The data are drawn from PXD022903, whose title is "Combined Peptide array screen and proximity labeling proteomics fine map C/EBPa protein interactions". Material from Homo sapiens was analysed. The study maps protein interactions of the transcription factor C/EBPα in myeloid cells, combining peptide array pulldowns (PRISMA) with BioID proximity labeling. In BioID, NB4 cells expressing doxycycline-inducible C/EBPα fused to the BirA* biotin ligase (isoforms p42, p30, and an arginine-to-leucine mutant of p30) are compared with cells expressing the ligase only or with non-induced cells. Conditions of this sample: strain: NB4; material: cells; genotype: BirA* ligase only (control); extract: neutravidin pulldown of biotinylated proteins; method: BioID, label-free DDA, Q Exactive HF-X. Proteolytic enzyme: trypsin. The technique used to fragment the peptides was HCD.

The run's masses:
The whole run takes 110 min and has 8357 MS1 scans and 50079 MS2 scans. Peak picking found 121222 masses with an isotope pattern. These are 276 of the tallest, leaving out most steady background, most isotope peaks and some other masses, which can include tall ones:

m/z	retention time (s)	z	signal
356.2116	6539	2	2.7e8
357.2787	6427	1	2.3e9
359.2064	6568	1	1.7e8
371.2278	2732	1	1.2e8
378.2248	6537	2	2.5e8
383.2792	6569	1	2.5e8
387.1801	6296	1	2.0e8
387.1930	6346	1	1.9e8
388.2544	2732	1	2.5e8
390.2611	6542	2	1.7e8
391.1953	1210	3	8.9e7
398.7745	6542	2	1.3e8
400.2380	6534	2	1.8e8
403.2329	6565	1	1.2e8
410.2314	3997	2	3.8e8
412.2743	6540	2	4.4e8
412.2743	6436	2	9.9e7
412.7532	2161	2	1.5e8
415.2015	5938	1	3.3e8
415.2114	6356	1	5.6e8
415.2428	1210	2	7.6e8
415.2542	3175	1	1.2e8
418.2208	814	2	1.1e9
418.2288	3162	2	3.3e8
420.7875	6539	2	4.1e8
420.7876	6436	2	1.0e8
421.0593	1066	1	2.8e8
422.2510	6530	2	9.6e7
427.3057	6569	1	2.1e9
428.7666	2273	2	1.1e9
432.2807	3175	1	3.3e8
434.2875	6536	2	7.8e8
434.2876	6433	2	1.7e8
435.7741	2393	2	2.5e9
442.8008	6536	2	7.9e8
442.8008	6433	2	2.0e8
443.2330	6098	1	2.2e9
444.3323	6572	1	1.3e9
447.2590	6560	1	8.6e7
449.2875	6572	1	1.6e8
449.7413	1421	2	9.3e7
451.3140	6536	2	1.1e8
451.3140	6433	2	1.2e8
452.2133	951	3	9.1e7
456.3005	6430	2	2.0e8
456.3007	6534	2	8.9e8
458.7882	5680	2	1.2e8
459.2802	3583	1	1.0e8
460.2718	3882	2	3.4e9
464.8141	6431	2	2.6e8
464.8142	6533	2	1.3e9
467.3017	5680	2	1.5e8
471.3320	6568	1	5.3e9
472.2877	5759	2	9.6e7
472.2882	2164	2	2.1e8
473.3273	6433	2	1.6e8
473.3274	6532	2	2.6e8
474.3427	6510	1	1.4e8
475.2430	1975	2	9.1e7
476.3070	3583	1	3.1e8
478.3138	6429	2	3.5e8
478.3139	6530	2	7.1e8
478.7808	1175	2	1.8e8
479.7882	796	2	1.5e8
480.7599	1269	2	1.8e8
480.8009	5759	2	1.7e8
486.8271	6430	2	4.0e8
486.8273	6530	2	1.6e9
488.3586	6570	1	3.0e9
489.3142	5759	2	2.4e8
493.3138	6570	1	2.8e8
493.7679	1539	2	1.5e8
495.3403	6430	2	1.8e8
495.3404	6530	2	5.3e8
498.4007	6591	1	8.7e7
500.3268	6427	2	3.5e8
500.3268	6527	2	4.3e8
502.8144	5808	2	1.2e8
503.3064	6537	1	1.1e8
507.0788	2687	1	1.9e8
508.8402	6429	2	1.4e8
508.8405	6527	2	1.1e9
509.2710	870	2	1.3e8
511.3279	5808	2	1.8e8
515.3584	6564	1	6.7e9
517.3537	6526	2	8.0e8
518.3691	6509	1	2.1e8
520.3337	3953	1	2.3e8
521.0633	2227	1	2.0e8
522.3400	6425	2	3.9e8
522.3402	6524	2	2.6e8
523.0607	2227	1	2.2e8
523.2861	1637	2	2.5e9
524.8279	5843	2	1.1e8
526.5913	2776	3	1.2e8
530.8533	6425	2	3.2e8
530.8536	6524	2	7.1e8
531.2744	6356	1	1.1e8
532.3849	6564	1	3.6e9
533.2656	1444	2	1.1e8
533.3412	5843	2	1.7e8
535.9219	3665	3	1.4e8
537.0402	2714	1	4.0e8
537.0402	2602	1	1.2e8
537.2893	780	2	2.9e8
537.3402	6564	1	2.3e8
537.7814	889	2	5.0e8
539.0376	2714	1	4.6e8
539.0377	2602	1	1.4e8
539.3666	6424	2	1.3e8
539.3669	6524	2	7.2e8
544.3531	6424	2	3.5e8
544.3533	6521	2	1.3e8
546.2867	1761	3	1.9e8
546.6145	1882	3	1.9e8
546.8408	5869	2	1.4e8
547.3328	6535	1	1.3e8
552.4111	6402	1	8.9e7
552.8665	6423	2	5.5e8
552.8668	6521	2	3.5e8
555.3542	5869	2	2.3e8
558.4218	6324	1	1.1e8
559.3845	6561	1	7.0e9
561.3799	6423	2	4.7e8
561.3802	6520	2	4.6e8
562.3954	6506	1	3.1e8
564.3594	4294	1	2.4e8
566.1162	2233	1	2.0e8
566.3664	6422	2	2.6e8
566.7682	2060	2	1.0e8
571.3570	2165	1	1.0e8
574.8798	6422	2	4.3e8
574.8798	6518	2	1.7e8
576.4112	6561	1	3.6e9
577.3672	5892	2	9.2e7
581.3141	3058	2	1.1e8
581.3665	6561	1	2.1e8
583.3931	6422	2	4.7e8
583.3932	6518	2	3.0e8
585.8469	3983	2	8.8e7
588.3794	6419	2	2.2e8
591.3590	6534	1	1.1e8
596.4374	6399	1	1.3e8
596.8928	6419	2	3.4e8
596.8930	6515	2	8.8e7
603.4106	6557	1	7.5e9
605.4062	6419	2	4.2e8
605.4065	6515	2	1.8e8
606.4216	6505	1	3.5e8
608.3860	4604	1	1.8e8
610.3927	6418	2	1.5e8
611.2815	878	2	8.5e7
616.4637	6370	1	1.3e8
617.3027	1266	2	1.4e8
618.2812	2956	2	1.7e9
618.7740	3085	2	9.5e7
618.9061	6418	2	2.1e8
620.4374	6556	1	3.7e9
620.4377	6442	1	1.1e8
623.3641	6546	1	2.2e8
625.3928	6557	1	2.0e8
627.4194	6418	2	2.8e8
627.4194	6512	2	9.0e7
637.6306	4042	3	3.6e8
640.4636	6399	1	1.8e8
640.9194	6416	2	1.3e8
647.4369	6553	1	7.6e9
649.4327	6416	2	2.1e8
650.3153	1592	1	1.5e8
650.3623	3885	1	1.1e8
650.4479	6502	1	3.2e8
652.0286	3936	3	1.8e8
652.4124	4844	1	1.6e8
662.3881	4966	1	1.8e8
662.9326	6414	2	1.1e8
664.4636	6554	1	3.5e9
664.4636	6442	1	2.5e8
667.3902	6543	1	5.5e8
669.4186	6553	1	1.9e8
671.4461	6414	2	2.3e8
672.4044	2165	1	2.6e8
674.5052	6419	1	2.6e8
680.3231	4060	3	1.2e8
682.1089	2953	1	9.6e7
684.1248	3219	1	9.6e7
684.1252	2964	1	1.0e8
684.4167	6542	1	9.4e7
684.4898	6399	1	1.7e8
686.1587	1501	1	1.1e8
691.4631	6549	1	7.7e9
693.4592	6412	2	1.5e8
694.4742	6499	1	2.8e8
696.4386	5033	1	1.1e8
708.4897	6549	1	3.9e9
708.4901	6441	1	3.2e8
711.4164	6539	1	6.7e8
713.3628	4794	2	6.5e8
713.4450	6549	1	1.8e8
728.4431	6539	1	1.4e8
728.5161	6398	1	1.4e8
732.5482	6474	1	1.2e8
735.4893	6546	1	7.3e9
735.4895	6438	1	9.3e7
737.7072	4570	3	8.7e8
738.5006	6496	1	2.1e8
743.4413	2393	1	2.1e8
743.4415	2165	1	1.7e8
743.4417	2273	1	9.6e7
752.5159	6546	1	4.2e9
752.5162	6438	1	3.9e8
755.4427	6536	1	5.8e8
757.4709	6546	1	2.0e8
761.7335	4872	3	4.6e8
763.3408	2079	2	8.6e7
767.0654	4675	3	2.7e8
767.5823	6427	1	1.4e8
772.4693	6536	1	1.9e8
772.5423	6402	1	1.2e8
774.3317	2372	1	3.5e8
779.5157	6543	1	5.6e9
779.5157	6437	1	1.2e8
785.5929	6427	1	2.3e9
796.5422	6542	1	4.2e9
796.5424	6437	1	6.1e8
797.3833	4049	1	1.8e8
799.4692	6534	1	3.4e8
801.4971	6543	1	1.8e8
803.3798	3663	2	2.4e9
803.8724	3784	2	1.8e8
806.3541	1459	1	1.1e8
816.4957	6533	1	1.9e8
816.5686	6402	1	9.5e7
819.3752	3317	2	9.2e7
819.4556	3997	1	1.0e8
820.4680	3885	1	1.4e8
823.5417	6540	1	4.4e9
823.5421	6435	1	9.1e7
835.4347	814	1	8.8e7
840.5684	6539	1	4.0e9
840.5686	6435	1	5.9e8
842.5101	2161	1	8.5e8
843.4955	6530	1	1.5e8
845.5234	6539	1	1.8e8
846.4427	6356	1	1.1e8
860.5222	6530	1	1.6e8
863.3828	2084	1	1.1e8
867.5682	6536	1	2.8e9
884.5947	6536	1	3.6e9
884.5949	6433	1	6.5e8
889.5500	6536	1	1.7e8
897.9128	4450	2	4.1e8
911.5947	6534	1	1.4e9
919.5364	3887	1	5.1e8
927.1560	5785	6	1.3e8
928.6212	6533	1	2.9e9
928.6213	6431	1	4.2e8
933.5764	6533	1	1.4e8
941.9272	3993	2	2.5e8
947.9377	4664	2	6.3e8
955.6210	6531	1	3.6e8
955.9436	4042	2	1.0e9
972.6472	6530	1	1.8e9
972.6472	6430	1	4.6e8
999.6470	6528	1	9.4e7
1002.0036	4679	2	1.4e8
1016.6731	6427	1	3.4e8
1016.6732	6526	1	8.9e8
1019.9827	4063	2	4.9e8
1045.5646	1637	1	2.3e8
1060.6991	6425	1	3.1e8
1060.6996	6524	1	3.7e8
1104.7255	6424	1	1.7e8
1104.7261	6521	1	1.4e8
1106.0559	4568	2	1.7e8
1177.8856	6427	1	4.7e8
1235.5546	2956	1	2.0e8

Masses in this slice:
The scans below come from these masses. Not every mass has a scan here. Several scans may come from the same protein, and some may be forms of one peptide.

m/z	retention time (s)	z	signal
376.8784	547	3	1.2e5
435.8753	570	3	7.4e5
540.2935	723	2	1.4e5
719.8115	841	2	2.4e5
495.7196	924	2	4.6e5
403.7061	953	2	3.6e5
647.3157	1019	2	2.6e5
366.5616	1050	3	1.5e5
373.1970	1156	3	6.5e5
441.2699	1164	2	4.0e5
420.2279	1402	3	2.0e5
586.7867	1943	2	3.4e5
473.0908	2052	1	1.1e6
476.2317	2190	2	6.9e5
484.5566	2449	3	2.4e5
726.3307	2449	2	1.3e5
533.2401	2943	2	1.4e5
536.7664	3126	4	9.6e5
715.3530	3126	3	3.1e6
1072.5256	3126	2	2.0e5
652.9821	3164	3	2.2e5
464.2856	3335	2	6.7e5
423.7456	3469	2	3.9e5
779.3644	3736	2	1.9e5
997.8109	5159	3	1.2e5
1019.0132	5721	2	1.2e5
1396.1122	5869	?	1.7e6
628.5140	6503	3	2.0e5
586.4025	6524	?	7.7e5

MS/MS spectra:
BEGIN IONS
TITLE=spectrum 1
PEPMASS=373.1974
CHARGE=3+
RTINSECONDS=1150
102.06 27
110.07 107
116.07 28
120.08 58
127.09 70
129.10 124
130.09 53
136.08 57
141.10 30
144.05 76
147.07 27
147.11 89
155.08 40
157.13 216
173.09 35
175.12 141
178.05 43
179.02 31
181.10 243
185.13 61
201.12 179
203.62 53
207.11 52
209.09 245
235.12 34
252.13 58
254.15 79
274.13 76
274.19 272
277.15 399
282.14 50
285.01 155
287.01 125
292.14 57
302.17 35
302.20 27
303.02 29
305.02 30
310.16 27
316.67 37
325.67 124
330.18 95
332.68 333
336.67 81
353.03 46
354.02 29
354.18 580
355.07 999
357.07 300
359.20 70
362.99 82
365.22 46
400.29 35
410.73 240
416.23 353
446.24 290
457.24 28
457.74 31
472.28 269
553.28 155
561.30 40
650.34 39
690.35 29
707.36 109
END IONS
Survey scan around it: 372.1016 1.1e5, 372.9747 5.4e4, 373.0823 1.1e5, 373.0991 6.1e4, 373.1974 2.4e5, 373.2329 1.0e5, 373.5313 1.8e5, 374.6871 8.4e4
Peaks accounted for: 175.12 = y1 | 359.20 = y3 | 416.23 = y4 | 553.28 = y5 | 277.15 = y5(2+) | 650.34 = y6 | 325.67 = y6(2+) | 707.36 = y7 | 354.18 = y7(2+) | 410.73 = y8(2+) | 446.24 = y9(2+) | 330.18 = y10(3+) | 316.67 = y6-H2O(2+) | 209.09 = b2-H2O | 102.06 = a1 | 292.14 = internal-GPH | 110.07 = imm(H)
Candidate peptides:
1. EPALGPHGPSR [99%]

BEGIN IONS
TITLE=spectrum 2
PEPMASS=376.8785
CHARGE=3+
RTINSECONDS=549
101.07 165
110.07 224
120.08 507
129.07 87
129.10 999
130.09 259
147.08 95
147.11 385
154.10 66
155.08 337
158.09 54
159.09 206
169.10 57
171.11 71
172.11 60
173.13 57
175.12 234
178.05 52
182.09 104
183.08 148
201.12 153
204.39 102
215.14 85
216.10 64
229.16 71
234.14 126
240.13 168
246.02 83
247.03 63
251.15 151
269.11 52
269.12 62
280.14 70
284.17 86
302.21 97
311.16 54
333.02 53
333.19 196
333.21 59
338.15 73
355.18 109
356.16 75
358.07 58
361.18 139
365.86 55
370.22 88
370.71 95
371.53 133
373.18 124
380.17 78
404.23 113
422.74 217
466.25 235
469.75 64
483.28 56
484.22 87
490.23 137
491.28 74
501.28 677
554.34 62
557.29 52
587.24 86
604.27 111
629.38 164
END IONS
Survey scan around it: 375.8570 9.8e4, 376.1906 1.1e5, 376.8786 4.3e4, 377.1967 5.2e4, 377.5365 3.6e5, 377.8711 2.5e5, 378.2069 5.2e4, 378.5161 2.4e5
Peaks accounted for: 147.11 = y1 | 234.14 = y2 | 333.21 = y3 | 491.28 = y5 | 129.10 = y1-H2O | 130.09 = y1-NH3 | 380.17 = b3-NH3 | 311.16 = b5-NH3(2+) | 101.07 = imm(Q) | 110.07 = imm(H)
Candidate peptides:
1. KMHIQSAVSK [90%]

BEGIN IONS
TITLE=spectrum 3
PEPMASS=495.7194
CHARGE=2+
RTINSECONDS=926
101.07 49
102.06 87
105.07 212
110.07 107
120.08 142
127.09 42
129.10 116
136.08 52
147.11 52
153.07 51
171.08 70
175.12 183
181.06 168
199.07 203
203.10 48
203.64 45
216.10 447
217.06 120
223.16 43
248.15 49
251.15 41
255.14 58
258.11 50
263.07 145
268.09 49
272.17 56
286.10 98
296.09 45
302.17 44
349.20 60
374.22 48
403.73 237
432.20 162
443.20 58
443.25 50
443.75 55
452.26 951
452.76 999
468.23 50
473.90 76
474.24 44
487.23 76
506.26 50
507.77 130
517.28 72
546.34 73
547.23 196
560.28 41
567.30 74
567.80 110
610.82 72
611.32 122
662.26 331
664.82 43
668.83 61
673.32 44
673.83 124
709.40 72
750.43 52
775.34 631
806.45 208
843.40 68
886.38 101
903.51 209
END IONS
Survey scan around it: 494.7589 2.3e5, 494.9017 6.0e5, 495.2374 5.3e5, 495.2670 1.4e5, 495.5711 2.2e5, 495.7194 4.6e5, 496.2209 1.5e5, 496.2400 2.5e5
Peaks accounted for: 175.12 = y1 | 272.17 = y2 | 432.20 = y3 | 547.23 = y4 | 662.26 = y5 | 775.34 = y6 | 216.10 = b2 | 255.14 = y2-NH3 | 886.38 = y7-NH3 | 443.20 = y7-H2O(2+) | 199.07 = b2-NH3 | 101.07 = imm(Q)
Candidate peptides:
1. SQLDDC[+57.0215]PR [99%]

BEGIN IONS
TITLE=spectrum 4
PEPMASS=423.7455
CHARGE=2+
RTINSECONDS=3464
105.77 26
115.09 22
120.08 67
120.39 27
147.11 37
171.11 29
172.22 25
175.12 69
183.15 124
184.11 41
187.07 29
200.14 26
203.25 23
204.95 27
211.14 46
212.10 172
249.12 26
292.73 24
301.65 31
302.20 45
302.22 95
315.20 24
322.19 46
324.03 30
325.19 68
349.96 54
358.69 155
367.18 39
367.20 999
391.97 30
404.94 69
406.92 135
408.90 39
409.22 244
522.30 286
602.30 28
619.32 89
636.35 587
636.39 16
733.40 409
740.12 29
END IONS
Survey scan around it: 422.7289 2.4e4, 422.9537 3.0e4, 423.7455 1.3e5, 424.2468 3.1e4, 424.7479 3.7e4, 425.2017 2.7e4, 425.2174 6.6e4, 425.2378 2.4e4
Peaks accounted for: 175.12 = y1 | 322.19 = y2 | 409.22 = y3 | 522.30 = y4 | 636.35 = y5 | 733.40 = y6 | 367.20 = y6(2+) | 211.14 = b2 | 325.19 = b3 | 619.32 = y5-NH3 | 358.69 = y6-NH3(2+) | 183.15 = a2 | 184.11 = internal-PN-CO | 212.10 = internal-PN | 120.08 = imm(F)
Candidate peptides:
1. LPNLSFR [99%]

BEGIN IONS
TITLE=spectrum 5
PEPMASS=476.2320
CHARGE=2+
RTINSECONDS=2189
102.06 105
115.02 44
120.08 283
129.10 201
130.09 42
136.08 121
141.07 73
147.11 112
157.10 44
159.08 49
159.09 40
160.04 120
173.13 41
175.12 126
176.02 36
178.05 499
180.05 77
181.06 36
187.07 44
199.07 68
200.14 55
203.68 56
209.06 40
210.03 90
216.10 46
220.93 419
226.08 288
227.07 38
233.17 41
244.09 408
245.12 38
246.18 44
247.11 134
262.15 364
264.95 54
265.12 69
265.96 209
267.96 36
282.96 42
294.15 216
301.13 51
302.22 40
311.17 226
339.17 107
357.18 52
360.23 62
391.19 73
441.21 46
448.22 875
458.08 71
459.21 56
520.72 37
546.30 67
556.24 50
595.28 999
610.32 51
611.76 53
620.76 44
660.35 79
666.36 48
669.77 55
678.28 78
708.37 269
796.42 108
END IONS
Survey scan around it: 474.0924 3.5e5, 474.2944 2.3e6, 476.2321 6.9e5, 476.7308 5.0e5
Peaks accounted for: 175.12 = y1 | 262.15 = y2 | 391.19 = y3 | 448.22 = y4 | 595.28 = y5 | 708.37 = y6 | 244.09 = b2 | 357.18 = b3 | 245.12 = y2-NH3 | 226.08 = b2-H2O | 227.07 = b2-NH3 | 339.17 = b3-H2O | 102.06 = a1 | 216.10 = a2 | 159.08 = internal-GE-CO | 187.07 = internal-GE | 120.08 = imm(F)
Candidate peptides:
1. ENIFGESR [99%]

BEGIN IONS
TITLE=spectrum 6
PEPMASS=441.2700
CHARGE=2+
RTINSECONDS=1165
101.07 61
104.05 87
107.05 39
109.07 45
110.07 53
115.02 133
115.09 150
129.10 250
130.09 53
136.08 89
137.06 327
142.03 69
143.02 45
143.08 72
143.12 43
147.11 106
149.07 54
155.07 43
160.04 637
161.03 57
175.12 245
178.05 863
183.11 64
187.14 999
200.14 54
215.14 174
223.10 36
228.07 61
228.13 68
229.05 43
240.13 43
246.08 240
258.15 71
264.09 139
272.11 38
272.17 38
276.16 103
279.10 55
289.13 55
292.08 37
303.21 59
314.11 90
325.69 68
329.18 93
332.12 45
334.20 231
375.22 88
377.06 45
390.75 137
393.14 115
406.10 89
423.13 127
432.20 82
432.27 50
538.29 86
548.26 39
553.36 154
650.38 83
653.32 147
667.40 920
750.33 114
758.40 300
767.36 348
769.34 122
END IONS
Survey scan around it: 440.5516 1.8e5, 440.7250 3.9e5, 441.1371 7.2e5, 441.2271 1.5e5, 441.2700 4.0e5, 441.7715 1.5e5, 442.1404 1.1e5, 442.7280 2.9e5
Peaks accounted for: 175.12 = y1 | 303.21 = y2 | 553.36 = y4 | 667.40 = y5 | 334.20 = y5(2+) | 390.75 = y6(2+) | 215.14 = b2 | 329.18 = b3 | 650.38 = y5-NH3 | 325.69 = y5-NH3(2+) | 187.14 = a2 | 432.27 = prec-H2O(2+) | 110.07 = imm(H)
Candidate peptides:
1. TINIHKR [95%]

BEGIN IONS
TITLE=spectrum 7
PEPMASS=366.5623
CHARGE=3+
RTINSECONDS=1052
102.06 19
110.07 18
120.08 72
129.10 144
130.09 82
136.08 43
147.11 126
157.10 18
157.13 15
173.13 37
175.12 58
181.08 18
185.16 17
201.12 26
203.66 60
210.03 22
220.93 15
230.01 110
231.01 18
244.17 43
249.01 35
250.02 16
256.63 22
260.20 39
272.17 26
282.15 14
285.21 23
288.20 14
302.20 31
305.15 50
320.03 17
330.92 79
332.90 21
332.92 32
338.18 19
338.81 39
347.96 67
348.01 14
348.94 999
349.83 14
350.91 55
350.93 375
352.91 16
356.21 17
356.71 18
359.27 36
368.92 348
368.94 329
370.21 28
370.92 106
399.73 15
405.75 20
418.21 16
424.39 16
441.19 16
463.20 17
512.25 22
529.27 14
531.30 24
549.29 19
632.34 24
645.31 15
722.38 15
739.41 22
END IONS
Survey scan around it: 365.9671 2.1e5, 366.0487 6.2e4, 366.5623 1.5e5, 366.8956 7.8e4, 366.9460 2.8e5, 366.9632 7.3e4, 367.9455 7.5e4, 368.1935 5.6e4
Peaks accounted for: 147.11 = y1 | 260.20 = y2 | 359.27 = y3 | 285.21 = b2 | 529.27 = b4 | 739.41 = b6 | 370.21 = b6(2+) | 129.10 = y1-H2O | 130.09 = y1-NH3 | 512.25 = b4-NH3 | 256.63 = b4-NH3(2+) | 305.15 = b5-NH3(2+) | 722.38 = b6-NH3 | 102.06 = imm(E)
Candidate peptides:
1. KRDEPLVLK [90%]

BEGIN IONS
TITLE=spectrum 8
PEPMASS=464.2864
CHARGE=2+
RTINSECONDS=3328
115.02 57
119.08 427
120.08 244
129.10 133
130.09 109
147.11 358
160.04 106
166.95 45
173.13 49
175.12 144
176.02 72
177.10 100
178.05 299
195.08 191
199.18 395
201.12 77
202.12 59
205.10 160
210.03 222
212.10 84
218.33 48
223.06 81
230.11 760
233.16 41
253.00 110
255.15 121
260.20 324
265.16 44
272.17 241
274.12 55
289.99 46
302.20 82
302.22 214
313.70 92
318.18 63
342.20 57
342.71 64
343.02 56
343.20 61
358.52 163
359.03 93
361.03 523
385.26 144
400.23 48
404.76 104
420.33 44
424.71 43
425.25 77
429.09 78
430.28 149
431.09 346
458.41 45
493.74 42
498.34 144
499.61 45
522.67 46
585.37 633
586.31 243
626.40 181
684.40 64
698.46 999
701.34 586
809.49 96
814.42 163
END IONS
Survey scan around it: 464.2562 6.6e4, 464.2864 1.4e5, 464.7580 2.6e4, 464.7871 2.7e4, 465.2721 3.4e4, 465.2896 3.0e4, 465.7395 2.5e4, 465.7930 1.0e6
Peaks accounted for: 175.12 = y1 | 272.17 = y2 | 385.26 = y3 | 498.34 = y4 | 585.37 = y5 | 698.46 = y6 | 230.11 = b2 | 343.20 = b3 | 255.15 = y2-NH3 | 809.49 = y7-NH3 | 404.76 = y7-H2O(2+) | 212.10 = b2-H2O | 202.12 = a2
Candidate peptides:
1. TQLSLLPR [99%]
Probably mixed in: ILDWQPR (2+), giving 342.20 = b3 | 400.23 = y3 | 701.34 = y5 | 814.42 = y6

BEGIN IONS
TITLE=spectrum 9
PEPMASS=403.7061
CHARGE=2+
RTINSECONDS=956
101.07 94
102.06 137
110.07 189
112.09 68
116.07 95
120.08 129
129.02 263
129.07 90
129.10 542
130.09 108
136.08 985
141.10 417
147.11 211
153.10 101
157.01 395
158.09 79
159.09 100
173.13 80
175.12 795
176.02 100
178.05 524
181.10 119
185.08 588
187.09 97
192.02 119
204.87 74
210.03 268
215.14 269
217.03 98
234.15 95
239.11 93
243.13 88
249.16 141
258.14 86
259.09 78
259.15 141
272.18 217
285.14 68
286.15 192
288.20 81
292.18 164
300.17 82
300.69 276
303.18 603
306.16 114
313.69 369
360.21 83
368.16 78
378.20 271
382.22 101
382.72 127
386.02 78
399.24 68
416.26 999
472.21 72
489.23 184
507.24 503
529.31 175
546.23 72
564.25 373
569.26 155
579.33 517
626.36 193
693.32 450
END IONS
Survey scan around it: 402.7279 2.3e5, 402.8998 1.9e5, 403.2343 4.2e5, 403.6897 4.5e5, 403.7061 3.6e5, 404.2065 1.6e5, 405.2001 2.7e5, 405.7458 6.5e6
Peaks accounted for: 147.11 = y1 | 234.15 = y2 | 378.20 = y4 | 507.24 = y5 | 693.32 = y6 | 300.17 = b2 | 129.10 = y1-H2O | 130.09 = y1-NH3 | 489.23 = y5-H2O | 272.18 = a2 | 102.06 = imm(E) | 159.09 = imm(W)
Candidate peptides:
1. IWEGSSK [98%]

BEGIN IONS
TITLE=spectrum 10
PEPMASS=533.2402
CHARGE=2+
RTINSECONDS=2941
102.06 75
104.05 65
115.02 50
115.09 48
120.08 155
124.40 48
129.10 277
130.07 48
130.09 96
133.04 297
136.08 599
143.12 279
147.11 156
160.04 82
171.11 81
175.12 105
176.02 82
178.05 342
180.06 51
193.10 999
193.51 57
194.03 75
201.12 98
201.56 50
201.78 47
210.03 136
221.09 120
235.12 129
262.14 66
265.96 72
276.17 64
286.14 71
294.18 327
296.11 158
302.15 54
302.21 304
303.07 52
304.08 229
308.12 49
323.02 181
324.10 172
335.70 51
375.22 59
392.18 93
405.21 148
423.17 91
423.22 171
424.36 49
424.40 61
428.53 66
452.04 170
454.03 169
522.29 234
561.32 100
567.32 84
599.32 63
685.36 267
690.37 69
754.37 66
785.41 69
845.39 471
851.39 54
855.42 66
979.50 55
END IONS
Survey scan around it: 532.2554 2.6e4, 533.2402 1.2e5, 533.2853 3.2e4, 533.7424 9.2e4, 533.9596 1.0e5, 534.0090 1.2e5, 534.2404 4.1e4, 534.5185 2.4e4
Peaks accounted for: 147.11 = y1 | 294.18 = y2 | 423.22 = y3 | 522.29 = y4 | 685.36 = y5 | 845.39 = y6 | 221.09 = b2 | 129.10 = y1-H2O | 130.09 = y1-NH3 | 276.17 = y2-H2O | 405.21 = y3-H2O | 193.10 = a2 | 296.11 = internal-YC[+57.0215]-CO | 324.10 = internal-YC[+57.0215] | 392.18 = internal-YVE | 423.17 = internal-C[+57.0215]YV | 102.06 = imm(E) | 120.08 = imm(F) | 133.04 = imm(C(cam)) | 136.08 = imm(Y)
Candidate peptides:
1. GYC[+57.0215]YVEFK [99%]

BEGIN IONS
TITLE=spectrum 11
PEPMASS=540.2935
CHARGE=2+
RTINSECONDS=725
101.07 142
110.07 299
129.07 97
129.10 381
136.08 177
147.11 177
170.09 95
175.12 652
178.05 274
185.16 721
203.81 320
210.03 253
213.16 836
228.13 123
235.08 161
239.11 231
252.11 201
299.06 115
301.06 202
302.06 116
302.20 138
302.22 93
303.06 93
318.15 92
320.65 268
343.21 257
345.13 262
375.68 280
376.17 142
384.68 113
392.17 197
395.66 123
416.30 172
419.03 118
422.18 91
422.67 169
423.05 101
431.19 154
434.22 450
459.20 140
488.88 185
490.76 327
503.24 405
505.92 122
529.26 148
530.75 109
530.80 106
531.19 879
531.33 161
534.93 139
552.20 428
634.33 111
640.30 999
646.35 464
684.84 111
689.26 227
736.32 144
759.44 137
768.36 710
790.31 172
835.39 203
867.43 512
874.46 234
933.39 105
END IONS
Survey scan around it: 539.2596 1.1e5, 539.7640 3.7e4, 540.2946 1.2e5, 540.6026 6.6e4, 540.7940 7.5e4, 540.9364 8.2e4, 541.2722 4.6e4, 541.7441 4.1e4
Peaks accounted for: 175.12 = y1 | 343.21 = y3 | 503.24 = y4 | 640.30 = y5 | 320.65 = y5(2+) | 768.36 = y6 | 384.68 = y6(2+) | 867.43 = y7 | 434.22 = y7(2+) | 490.76 = y8(2+) | 213.16 = b2 | 376.17 = y6-NH3(2+) | 185.16 = a2 | 228.13 = internal-VQ | 101.07 = imm(Q) | 110.07 = imm(H)
Candidate peptides:
1. VLVQHC[+57.0215]PAR [99%]

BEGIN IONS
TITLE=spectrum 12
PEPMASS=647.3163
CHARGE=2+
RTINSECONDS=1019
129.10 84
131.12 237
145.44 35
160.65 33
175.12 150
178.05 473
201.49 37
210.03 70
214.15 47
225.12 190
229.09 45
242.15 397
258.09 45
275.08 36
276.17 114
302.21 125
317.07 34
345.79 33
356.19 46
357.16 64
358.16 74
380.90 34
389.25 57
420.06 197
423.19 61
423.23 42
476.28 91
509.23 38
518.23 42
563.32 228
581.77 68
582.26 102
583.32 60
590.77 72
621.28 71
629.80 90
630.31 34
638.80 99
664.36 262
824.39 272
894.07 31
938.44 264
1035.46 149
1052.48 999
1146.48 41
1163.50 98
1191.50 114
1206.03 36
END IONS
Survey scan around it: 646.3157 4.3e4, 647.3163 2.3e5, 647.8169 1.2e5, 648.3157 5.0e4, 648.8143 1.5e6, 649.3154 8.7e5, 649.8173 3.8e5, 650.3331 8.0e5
Peaks accounted for: 175.12 = y1 | 276.17 = y2 | 389.25 = y3 | 476.28 = y4 | 563.32 = y5 | 664.36 = y6 | 824.39 = y7 | 938.44 = y8 | 1052.48 = y9 | 590.77 = y10(2+) | 242.15 = b2 | 356.19 = b3 | 1035.46 = y9-NH3 | 518.23 = y9-NH3(2+) | 1163.50 = y10-NH3 | 581.77 = y10-H2O(2+) | 582.26 = y10-NH3(2+) | 225.12 = b2-NH3 | 214.15 = a2 | 638.80 = prec-NH3(2+) | 229.09 = internal-NN | 275.08 = internal-NC[+57.0215]
Candidate peptides:
1. LQNNC[+57.0215]TSSITR [99%]

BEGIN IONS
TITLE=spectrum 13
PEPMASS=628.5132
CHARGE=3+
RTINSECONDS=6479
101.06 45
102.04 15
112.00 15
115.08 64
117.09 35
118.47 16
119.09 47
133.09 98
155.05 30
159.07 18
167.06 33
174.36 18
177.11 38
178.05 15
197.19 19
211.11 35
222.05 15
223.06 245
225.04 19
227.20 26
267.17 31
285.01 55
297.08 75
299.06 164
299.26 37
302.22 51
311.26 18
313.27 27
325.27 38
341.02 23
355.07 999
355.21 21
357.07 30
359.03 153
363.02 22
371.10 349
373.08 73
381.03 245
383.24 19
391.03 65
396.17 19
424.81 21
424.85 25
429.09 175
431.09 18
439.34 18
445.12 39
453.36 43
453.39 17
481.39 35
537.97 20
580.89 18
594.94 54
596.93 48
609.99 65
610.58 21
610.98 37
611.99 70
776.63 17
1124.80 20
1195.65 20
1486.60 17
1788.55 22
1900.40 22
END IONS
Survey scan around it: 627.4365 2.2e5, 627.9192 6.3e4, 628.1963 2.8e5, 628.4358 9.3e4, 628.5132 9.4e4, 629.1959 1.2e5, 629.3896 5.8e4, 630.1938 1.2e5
Peaks accounted for: nothing assigned
Candidate peptides: unidentified

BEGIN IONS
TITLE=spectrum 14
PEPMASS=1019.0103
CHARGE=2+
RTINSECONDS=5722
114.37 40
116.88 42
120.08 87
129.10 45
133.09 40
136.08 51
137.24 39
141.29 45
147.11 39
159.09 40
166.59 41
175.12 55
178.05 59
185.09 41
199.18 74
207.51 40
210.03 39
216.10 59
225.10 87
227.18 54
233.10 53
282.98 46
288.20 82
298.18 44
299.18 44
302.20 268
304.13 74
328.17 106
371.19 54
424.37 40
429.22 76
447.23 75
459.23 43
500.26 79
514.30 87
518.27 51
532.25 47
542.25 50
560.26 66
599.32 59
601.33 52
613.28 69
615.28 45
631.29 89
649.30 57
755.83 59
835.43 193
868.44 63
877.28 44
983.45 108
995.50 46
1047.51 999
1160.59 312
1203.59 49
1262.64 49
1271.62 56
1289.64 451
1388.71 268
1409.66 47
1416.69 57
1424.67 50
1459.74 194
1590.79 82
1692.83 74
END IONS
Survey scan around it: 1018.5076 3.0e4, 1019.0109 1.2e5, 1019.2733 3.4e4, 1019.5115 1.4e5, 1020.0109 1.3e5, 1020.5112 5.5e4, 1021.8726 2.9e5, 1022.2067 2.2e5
Peaks accounted for: 175.12 = y1 | 288.20 = y2 | 514.30 = y4 | 601.33 = y5 | 835.43 = y7 | 1047.51 = y9 | 1160.59 = y10 | 1289.64 = y11 | 1388.71 = y12 | 1459.74 = y13 | 1590.79 = y14 | 233.10 = b2 | 447.23 = b4 | 649.30 = b6 | 328.17 = b3-H2O | 429.22 = b4-H2O | 560.26 = b5-H2O | 631.29 = b6-H2O | 185.09 = internal-SP | 304.13 = internal-TMA | 120.08 = imm(F)
Candidate peptides:
1. MTLTMAVELPDSFSPELR [99%]

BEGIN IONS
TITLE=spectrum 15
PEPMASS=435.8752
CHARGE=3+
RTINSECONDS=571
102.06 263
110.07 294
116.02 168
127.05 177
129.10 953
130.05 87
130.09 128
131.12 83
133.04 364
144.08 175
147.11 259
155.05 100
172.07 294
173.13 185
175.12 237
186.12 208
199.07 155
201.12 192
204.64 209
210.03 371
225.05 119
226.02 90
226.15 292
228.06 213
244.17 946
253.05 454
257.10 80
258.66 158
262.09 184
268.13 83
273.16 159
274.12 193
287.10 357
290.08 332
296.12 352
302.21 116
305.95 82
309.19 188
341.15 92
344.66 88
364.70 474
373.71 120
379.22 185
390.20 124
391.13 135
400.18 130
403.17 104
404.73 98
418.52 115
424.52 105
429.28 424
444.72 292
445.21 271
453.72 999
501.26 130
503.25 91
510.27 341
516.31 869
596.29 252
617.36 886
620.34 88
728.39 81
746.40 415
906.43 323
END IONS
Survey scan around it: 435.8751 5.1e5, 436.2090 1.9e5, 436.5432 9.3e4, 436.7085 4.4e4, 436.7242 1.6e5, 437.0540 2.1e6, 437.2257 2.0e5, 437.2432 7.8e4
Peaks accounted for: 147.11 = y1 | 244.17 = y2 | 429.28 = y4 | 516.31 = y5 | 258.66 = y5(2+) | 617.36 = y6 | 309.19 = y6(2+) | 746.40 = y7 | 373.71 = y7(2+) | 906.43 = y8 | 453.72 = y8(2+) | 510.27 = y9(2+) | 596.29 = y11(2+) | 172.07 = b2 | 287.10 = b3 | 400.18 = b4 | 129.10 = y1-H2O | 130.09 = y1-NH3 | 226.15 = y2-H2O | 728.39 = y7-H2O | 364.70 = y7-H2O(2+) | 444.72 = y8-H2O(2+) | 445.21 = y8-NH3(2+) | 501.26 = y9-H2O(2+) | 155.05 = b2-NH3 | 144.08 = a2 | 186.12 = internal-GK | 262.09 = internal-C[+57.0215]E-CO | 273.16 = internal-SGK | 274.12 = internal-IC[+57.0215] | 290.08 = internal-C[+57.0215]E | 391.13 = internal-C[+57.0215]ET | 403.17 = internal-IC[+57.0215]E | 102.06 = imm(E) | 133.04 = imm(C(cam))
Candidate peptides:
1. NGDIC[+57.0215]ETSGKPK [99%]

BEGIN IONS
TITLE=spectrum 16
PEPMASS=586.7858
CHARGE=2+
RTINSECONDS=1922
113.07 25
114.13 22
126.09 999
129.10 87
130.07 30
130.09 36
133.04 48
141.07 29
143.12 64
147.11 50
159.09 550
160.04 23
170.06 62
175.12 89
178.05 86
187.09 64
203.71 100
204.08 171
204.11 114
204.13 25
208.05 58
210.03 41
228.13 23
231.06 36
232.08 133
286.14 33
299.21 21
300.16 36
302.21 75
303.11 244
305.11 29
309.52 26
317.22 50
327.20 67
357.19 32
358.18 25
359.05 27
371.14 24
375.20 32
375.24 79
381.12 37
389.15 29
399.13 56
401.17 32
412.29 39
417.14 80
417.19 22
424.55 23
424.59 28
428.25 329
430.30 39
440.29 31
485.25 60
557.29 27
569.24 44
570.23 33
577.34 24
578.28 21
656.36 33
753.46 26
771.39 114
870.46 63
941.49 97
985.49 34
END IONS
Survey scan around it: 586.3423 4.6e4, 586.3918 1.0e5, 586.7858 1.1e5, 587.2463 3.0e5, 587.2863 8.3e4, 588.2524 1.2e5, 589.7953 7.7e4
Peaks accounted for: 147.11 = y1 | 428.25 = y4 | 557.29 = y5 | 656.36 = y6 | 771.39 = y7 | 870.46 = y8 | 941.49 = y9 | 232.08 = b2 | 303.11 = b3 | 129.10 = y1-H2O | 130.09 = y1-NH3 | 133.04 = a1 | 204.08 = a2 | 578.28 = prec-NH3(2+) | 286.14 = internal-AVD
Candidate peptides:
1. C[+57.0215]AAVDVEPPSK [99%]

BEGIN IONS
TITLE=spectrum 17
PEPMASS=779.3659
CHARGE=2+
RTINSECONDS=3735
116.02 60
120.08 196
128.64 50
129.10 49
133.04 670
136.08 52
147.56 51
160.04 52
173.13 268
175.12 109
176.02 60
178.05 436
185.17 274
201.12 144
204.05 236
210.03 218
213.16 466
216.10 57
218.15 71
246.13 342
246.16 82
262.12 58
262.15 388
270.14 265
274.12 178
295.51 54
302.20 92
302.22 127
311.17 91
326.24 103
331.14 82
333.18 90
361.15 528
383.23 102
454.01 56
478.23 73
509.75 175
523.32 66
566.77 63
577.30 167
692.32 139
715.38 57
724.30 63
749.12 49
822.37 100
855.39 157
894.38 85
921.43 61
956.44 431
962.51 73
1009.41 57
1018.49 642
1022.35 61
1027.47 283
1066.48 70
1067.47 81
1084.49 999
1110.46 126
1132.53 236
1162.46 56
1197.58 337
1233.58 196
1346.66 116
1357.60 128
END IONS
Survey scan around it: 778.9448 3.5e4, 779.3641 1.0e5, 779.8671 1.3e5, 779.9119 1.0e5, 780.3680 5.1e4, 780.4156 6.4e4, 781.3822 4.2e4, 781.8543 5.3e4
Peaks accounted for: 175.12 = y1 | 262.15 = y2 | 478.23 = y4 | 577.30 = y5 | 692.32 = y6 | 855.39 = y7 | 956.44 = y8 | 1027.47 = y9 | 1084.49 = y10 | 1197.58 = y11 | 1357.60 = y12 | 201.12 = b2 | 361.15 = b3 | 1066.48 = y10-H2O | 1067.47 = y10-NH3 | 173.13 = a2 | 331.14 = internal-C[+57.0215]IG | 133.04 = imm(C(cam)) | 136.08 = imm(Y)
Candidate peptides:
1. SLC[+57.0215]IGATYDVTDSR [99%]
Probably mixed in: IVLTNPVC[+57.0215]TEVGEK (2+), giving 213.16 = b2 | 326.24 = b3 | 333.18 = y3 | 822.37 = y7 | 921.43 = y8 | 1018.49 = y9 | 1132.53 = y10 | 1233.58 = y11 | 1346.66 = y12

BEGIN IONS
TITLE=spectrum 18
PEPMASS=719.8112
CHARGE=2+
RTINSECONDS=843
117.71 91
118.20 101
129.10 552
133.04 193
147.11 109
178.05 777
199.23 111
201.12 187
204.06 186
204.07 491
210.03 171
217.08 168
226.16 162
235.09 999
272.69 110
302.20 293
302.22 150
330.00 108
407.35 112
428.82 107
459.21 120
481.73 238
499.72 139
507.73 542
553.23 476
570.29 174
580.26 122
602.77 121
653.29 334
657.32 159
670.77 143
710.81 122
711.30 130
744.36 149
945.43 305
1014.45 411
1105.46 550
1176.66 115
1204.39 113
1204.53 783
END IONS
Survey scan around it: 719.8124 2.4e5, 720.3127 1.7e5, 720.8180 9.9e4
Peaks accounted for: 235.09 = y2 | 226.16 = b2 | 570.29 = b6 | 657.32 = b7 | 744.36 = b8 | 945.43 = b10 | 1105.46 = b11 | 553.23 = b11(2+) | 1204.53 = b12 | 602.77 = b12(2+) | 653.29 = b13(2+) | 217.08 = y2-H2O | 711.30 = prec-NH3(2+) | 201.12 = internal-VT | 133.04 = imm(C(cam))
Candidate peptides:
1. KPTDGASSSNC[+57.0215]VTD [99%]

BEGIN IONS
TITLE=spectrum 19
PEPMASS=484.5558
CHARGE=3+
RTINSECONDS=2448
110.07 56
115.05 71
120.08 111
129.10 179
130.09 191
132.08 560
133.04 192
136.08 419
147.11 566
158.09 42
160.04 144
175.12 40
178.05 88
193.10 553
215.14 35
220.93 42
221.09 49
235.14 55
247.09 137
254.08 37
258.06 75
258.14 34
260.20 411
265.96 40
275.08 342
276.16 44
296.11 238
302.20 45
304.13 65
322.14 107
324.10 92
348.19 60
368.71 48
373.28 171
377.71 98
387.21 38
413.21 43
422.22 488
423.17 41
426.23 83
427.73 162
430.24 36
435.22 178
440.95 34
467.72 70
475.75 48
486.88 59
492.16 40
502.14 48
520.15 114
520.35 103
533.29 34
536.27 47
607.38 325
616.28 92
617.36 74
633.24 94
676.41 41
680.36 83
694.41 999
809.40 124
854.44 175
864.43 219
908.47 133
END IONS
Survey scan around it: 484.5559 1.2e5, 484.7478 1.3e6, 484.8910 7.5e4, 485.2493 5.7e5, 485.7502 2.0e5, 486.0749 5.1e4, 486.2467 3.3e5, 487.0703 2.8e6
Compared with scan 10, the neutral mass is about 386.18 Da heavier. The peaks in common include scan 10's b2 and y1. Moved by the same mass: that scan's y2 to 680.36 (y5 here), y3 to 809.40 (y6 here), y4 to 908.47 (y7 here).
Peaks accounted for: 147.11 = y1 | 276.16 = y2 | 533.29 = y4 | 680.36 = y5 | 809.40 = y6 | 908.47 = y7 | 536.27 = y8(2+) | 616.28 = y9(2+) | 221.09 = b2 | 129.10 = y1-H2O | 130.09 = y1-NH3 | 258.14 = y2-H2O | 193.10 = a2 | 423.17 = internal-C[+57.0215]YV | 120.08 = imm(F) | 133.04 = imm(C(cam)) | 136.08 = imm(Y)
Candidate peptides:
1. GYC[+57.0215]YVEFKEEK [99%]
Probably mixed in: NC[+57.0215]SSFLIK (2+), giving 260.20 = y2 | 275.08 = b2 | 373.28 = y3 | 520.35 = y4 | 607.38 = y5 | 694.41 = y6 | 854.44 = y7

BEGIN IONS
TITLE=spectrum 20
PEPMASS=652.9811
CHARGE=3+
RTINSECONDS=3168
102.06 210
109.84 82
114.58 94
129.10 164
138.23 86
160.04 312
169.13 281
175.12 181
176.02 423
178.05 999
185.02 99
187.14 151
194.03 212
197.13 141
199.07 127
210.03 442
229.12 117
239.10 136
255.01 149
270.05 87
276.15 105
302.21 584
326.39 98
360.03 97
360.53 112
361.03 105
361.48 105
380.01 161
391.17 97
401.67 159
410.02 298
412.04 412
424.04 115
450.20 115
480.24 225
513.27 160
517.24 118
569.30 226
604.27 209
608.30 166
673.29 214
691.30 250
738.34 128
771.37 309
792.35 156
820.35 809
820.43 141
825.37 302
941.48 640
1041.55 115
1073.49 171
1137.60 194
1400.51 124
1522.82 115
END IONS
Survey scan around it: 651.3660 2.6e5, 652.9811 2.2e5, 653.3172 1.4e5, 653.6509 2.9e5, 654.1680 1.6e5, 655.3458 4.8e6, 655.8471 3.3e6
Peaks accounted for: 276.15 = y2 | 480.24 = y4 | 608.30 = y5 | 771.37 = y6 | 941.48 = y8 | 1137.60 = y10 | 569.30 = y10(2+) | 517.24 = b5 | 604.27 = b6 | 691.30 = b7 | 820.35 = b8 | 1073.49 = b11 | 129.10 = y1-H2O | 673.29 = b7-H2O | 401.67 = b8-H2O(2+) | 450.20 = b9-H2O(2+) | 792.35 = a8 | 102.06 = imm(E)
Candidate peptides:
1. RSDSASSEPVGIYQGFEK [99%]

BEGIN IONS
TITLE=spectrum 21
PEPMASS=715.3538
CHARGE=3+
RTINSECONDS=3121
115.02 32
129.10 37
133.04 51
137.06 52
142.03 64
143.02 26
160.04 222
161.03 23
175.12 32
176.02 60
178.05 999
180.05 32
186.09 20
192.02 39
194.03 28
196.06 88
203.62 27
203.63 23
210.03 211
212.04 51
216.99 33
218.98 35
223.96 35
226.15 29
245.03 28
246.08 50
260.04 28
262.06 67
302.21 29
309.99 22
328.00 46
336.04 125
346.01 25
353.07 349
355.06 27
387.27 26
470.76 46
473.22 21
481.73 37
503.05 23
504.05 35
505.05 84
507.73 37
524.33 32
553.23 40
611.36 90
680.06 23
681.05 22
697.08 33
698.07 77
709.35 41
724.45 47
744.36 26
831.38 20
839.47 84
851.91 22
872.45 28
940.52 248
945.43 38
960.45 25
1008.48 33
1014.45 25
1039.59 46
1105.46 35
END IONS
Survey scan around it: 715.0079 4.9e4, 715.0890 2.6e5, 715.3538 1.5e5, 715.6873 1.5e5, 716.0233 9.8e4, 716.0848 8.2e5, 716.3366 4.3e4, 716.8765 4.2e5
Compared with scan 18, the neutral mass is about 705.43 Da heavier. Recurring here: that scan's b2, b8, b10, b11 and b11(2+). Shifted by that mass: that scan's y2 to 940.52 (y8 here).
Peaks accounted for: 175.12 = y1 | 387.27 = y3 | 524.33 = y4 | 611.36 = y5 | 724.45 = y6 | 839.47 = y7 | 940.52 = y8 | 470.76 = y8(2+) | 1039.59 = y9 | 851.91 = y16(2+) | 1008.48 = y19(2+) | 226.15 = b2 | 744.36 = b8 | 831.38 = b9 | 945.43 = b10 | 473.22 = b10(2+) | 1105.46 = b11 | 553.23 = b11(2+) | 709.35 = prec-H2O(3+) | 133.04 = imm(C(cam))
Candidate peptides:
1. KPTDGASSSNC[+57.0215]VTDISHLVR [99%]

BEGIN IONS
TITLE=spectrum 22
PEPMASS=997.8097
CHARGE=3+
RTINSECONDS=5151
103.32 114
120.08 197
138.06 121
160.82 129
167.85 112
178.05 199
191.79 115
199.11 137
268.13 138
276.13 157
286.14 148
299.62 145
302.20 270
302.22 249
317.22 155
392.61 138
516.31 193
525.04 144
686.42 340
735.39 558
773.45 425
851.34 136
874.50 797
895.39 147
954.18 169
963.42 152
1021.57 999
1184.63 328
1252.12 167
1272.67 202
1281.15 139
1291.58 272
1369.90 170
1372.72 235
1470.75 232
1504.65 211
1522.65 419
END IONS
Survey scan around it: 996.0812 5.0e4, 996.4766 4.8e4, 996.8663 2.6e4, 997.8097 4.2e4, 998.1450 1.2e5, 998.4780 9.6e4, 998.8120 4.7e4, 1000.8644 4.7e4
Peaks accounted for: 317.22 = y3 | 516.31 = y5 | 686.42 = y7 | 773.45 = y8 | 874.50 = y9 | 1021.57 = y10 | 1184.63 = y11 | 1372.72 = y13 | 735.39 = y14(2+) | 1291.58 = b14 | 1522.65 = b17 | 963.42 = b12-H2O | 1504.65 = b17-H2O | 895.39 = b20-H2O(2+) | 199.11 = internal-PT | 268.13 = internal-SPT-H2O | 286.14 = internal-SPT | 120.08 = imm(F)
Candidate peptides:
1. SSGGSGGGPLSHFYSGSPTSYFTSGLQAGLK [90%]

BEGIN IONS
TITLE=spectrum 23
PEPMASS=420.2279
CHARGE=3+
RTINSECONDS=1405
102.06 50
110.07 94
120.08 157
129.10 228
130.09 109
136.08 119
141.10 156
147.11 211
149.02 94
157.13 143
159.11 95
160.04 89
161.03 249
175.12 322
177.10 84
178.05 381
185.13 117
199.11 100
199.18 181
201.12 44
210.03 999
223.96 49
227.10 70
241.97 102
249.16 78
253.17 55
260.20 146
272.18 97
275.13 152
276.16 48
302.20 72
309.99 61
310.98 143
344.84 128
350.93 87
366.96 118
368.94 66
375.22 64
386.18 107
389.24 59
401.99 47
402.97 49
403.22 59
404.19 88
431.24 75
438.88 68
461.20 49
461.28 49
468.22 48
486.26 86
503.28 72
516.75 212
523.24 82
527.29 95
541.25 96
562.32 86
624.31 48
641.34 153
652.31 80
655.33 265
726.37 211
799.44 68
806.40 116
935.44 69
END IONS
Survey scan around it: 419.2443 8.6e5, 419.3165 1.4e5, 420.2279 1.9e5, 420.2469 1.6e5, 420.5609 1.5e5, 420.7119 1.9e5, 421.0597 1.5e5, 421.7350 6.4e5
Peaks accounted for: 175.12 = y1 | 461.28 = y4 | 806.40 = y7 | 935.44 = y8 | 468.22 = y8(2+) | 516.75 = y9(2+) | 344.84 = y9(3+) | 199.18 = a2 | 102.06 = imm(E)
Candidate peptides:
1. LLPEDTETGKR [90%]
Probably mixed in: IREQNLQDIK (3+), giving 147.11 = y1 | 260.20 = y2 | 375.22 = y3 | 503.28 = y4 | 527.29 = b4 | 641.34 = b5

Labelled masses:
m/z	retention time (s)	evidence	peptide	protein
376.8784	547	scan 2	KMHIQSAVSK	BOD1L1
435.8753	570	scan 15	NGDIC[+57.0215]ETSGKPK	SMN1
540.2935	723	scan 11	VLVQHC[+57.0215]PAR	KDM2A
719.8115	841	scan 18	KPTDGASSSNC[+57.0215]VTD	NASP
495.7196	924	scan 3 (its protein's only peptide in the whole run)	SQLDDC[+57.0215]PR	SAMSN1 (rests on one peptide)
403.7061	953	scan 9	IWEGSSK	PRKCD
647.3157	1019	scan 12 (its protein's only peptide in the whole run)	LQNNC[+57.0215]TSSITR	TMEM120A (rests on one peptide)
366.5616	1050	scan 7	KRDEPLVLK	RNF169
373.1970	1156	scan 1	EPALGPHGPSR	RAVER1
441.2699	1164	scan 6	TINIHKR	RPL31 (or a close relative)
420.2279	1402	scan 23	LLPEDTETGKR	RNF169
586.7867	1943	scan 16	C[+57.0215]AAVDVEPPSK	SART3
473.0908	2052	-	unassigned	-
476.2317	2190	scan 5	ENIFGESR	PRKCD
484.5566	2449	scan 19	GYC[+57.0215]YVEFKEEK	SART3
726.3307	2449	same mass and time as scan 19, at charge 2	GYC[+57.0215]YVEFKEEK	SART3
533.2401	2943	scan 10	GYC[+57.0215]YVEFK	SART3
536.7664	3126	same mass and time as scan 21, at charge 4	KPTDGASSSNC[+57.0215]VTDISHLVR	NASP
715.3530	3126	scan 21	KPTDGASSSNC[+57.0215]VTDISHLVR	NASP
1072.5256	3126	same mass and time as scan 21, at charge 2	KPTDGASSSNC[+57.0215]VTDISHLVR	NASP
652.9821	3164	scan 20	RSDSASSEPVGIYQGFEK	PRKCD
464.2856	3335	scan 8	TQLSLLPR	SART3
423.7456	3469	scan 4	LPNLSFR	-
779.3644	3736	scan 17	SLC[+57.0215]IGATYDVTDSR	PES1
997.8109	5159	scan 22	SSGGSGGGPLSHFYSGSPTSYFTSGLQAGLK	RAVER1
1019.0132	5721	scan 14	MTLTMAVELPDSFSPELR	GRK2
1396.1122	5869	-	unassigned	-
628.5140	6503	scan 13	unassigned	-
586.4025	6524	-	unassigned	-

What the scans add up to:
- Scans 1 and 22: 2 peptides of Isoform 2 of Ribonucleoprotein PTB-binding 1 (RAVER1, Q8IY67-2). These scans cover residues 603-613 and 627-657 of its 739 residues.
- Scans 5, 9 and 20: 3 peptides of Protein kinase C delta type (PRKCD, Q05655). These scans cover residues 301-318, 337-343 and 497-504 of its 676 residues.
- Scans 7 and 23: 2 peptides of E3 ubiquitin-protein ligase RNF169 (RNF169, Q8NCN4). These scans cover residues 211-221 and 228-236 of its 708 residues.
- Scans 8, 10, 16 and 19: 4 peptides of Spliceosome associated factor 3, U4/U6 recycling protein (SART3, Q15020). These scans cover residues 670-680, 747-757 and 911-918 of its 963 residues.
- Scans 18 and 21: 2 peptides of Nuclear autoantigenic sperm protein (NASP, P49321). These scans cover residues 698-717 of its 788 residues.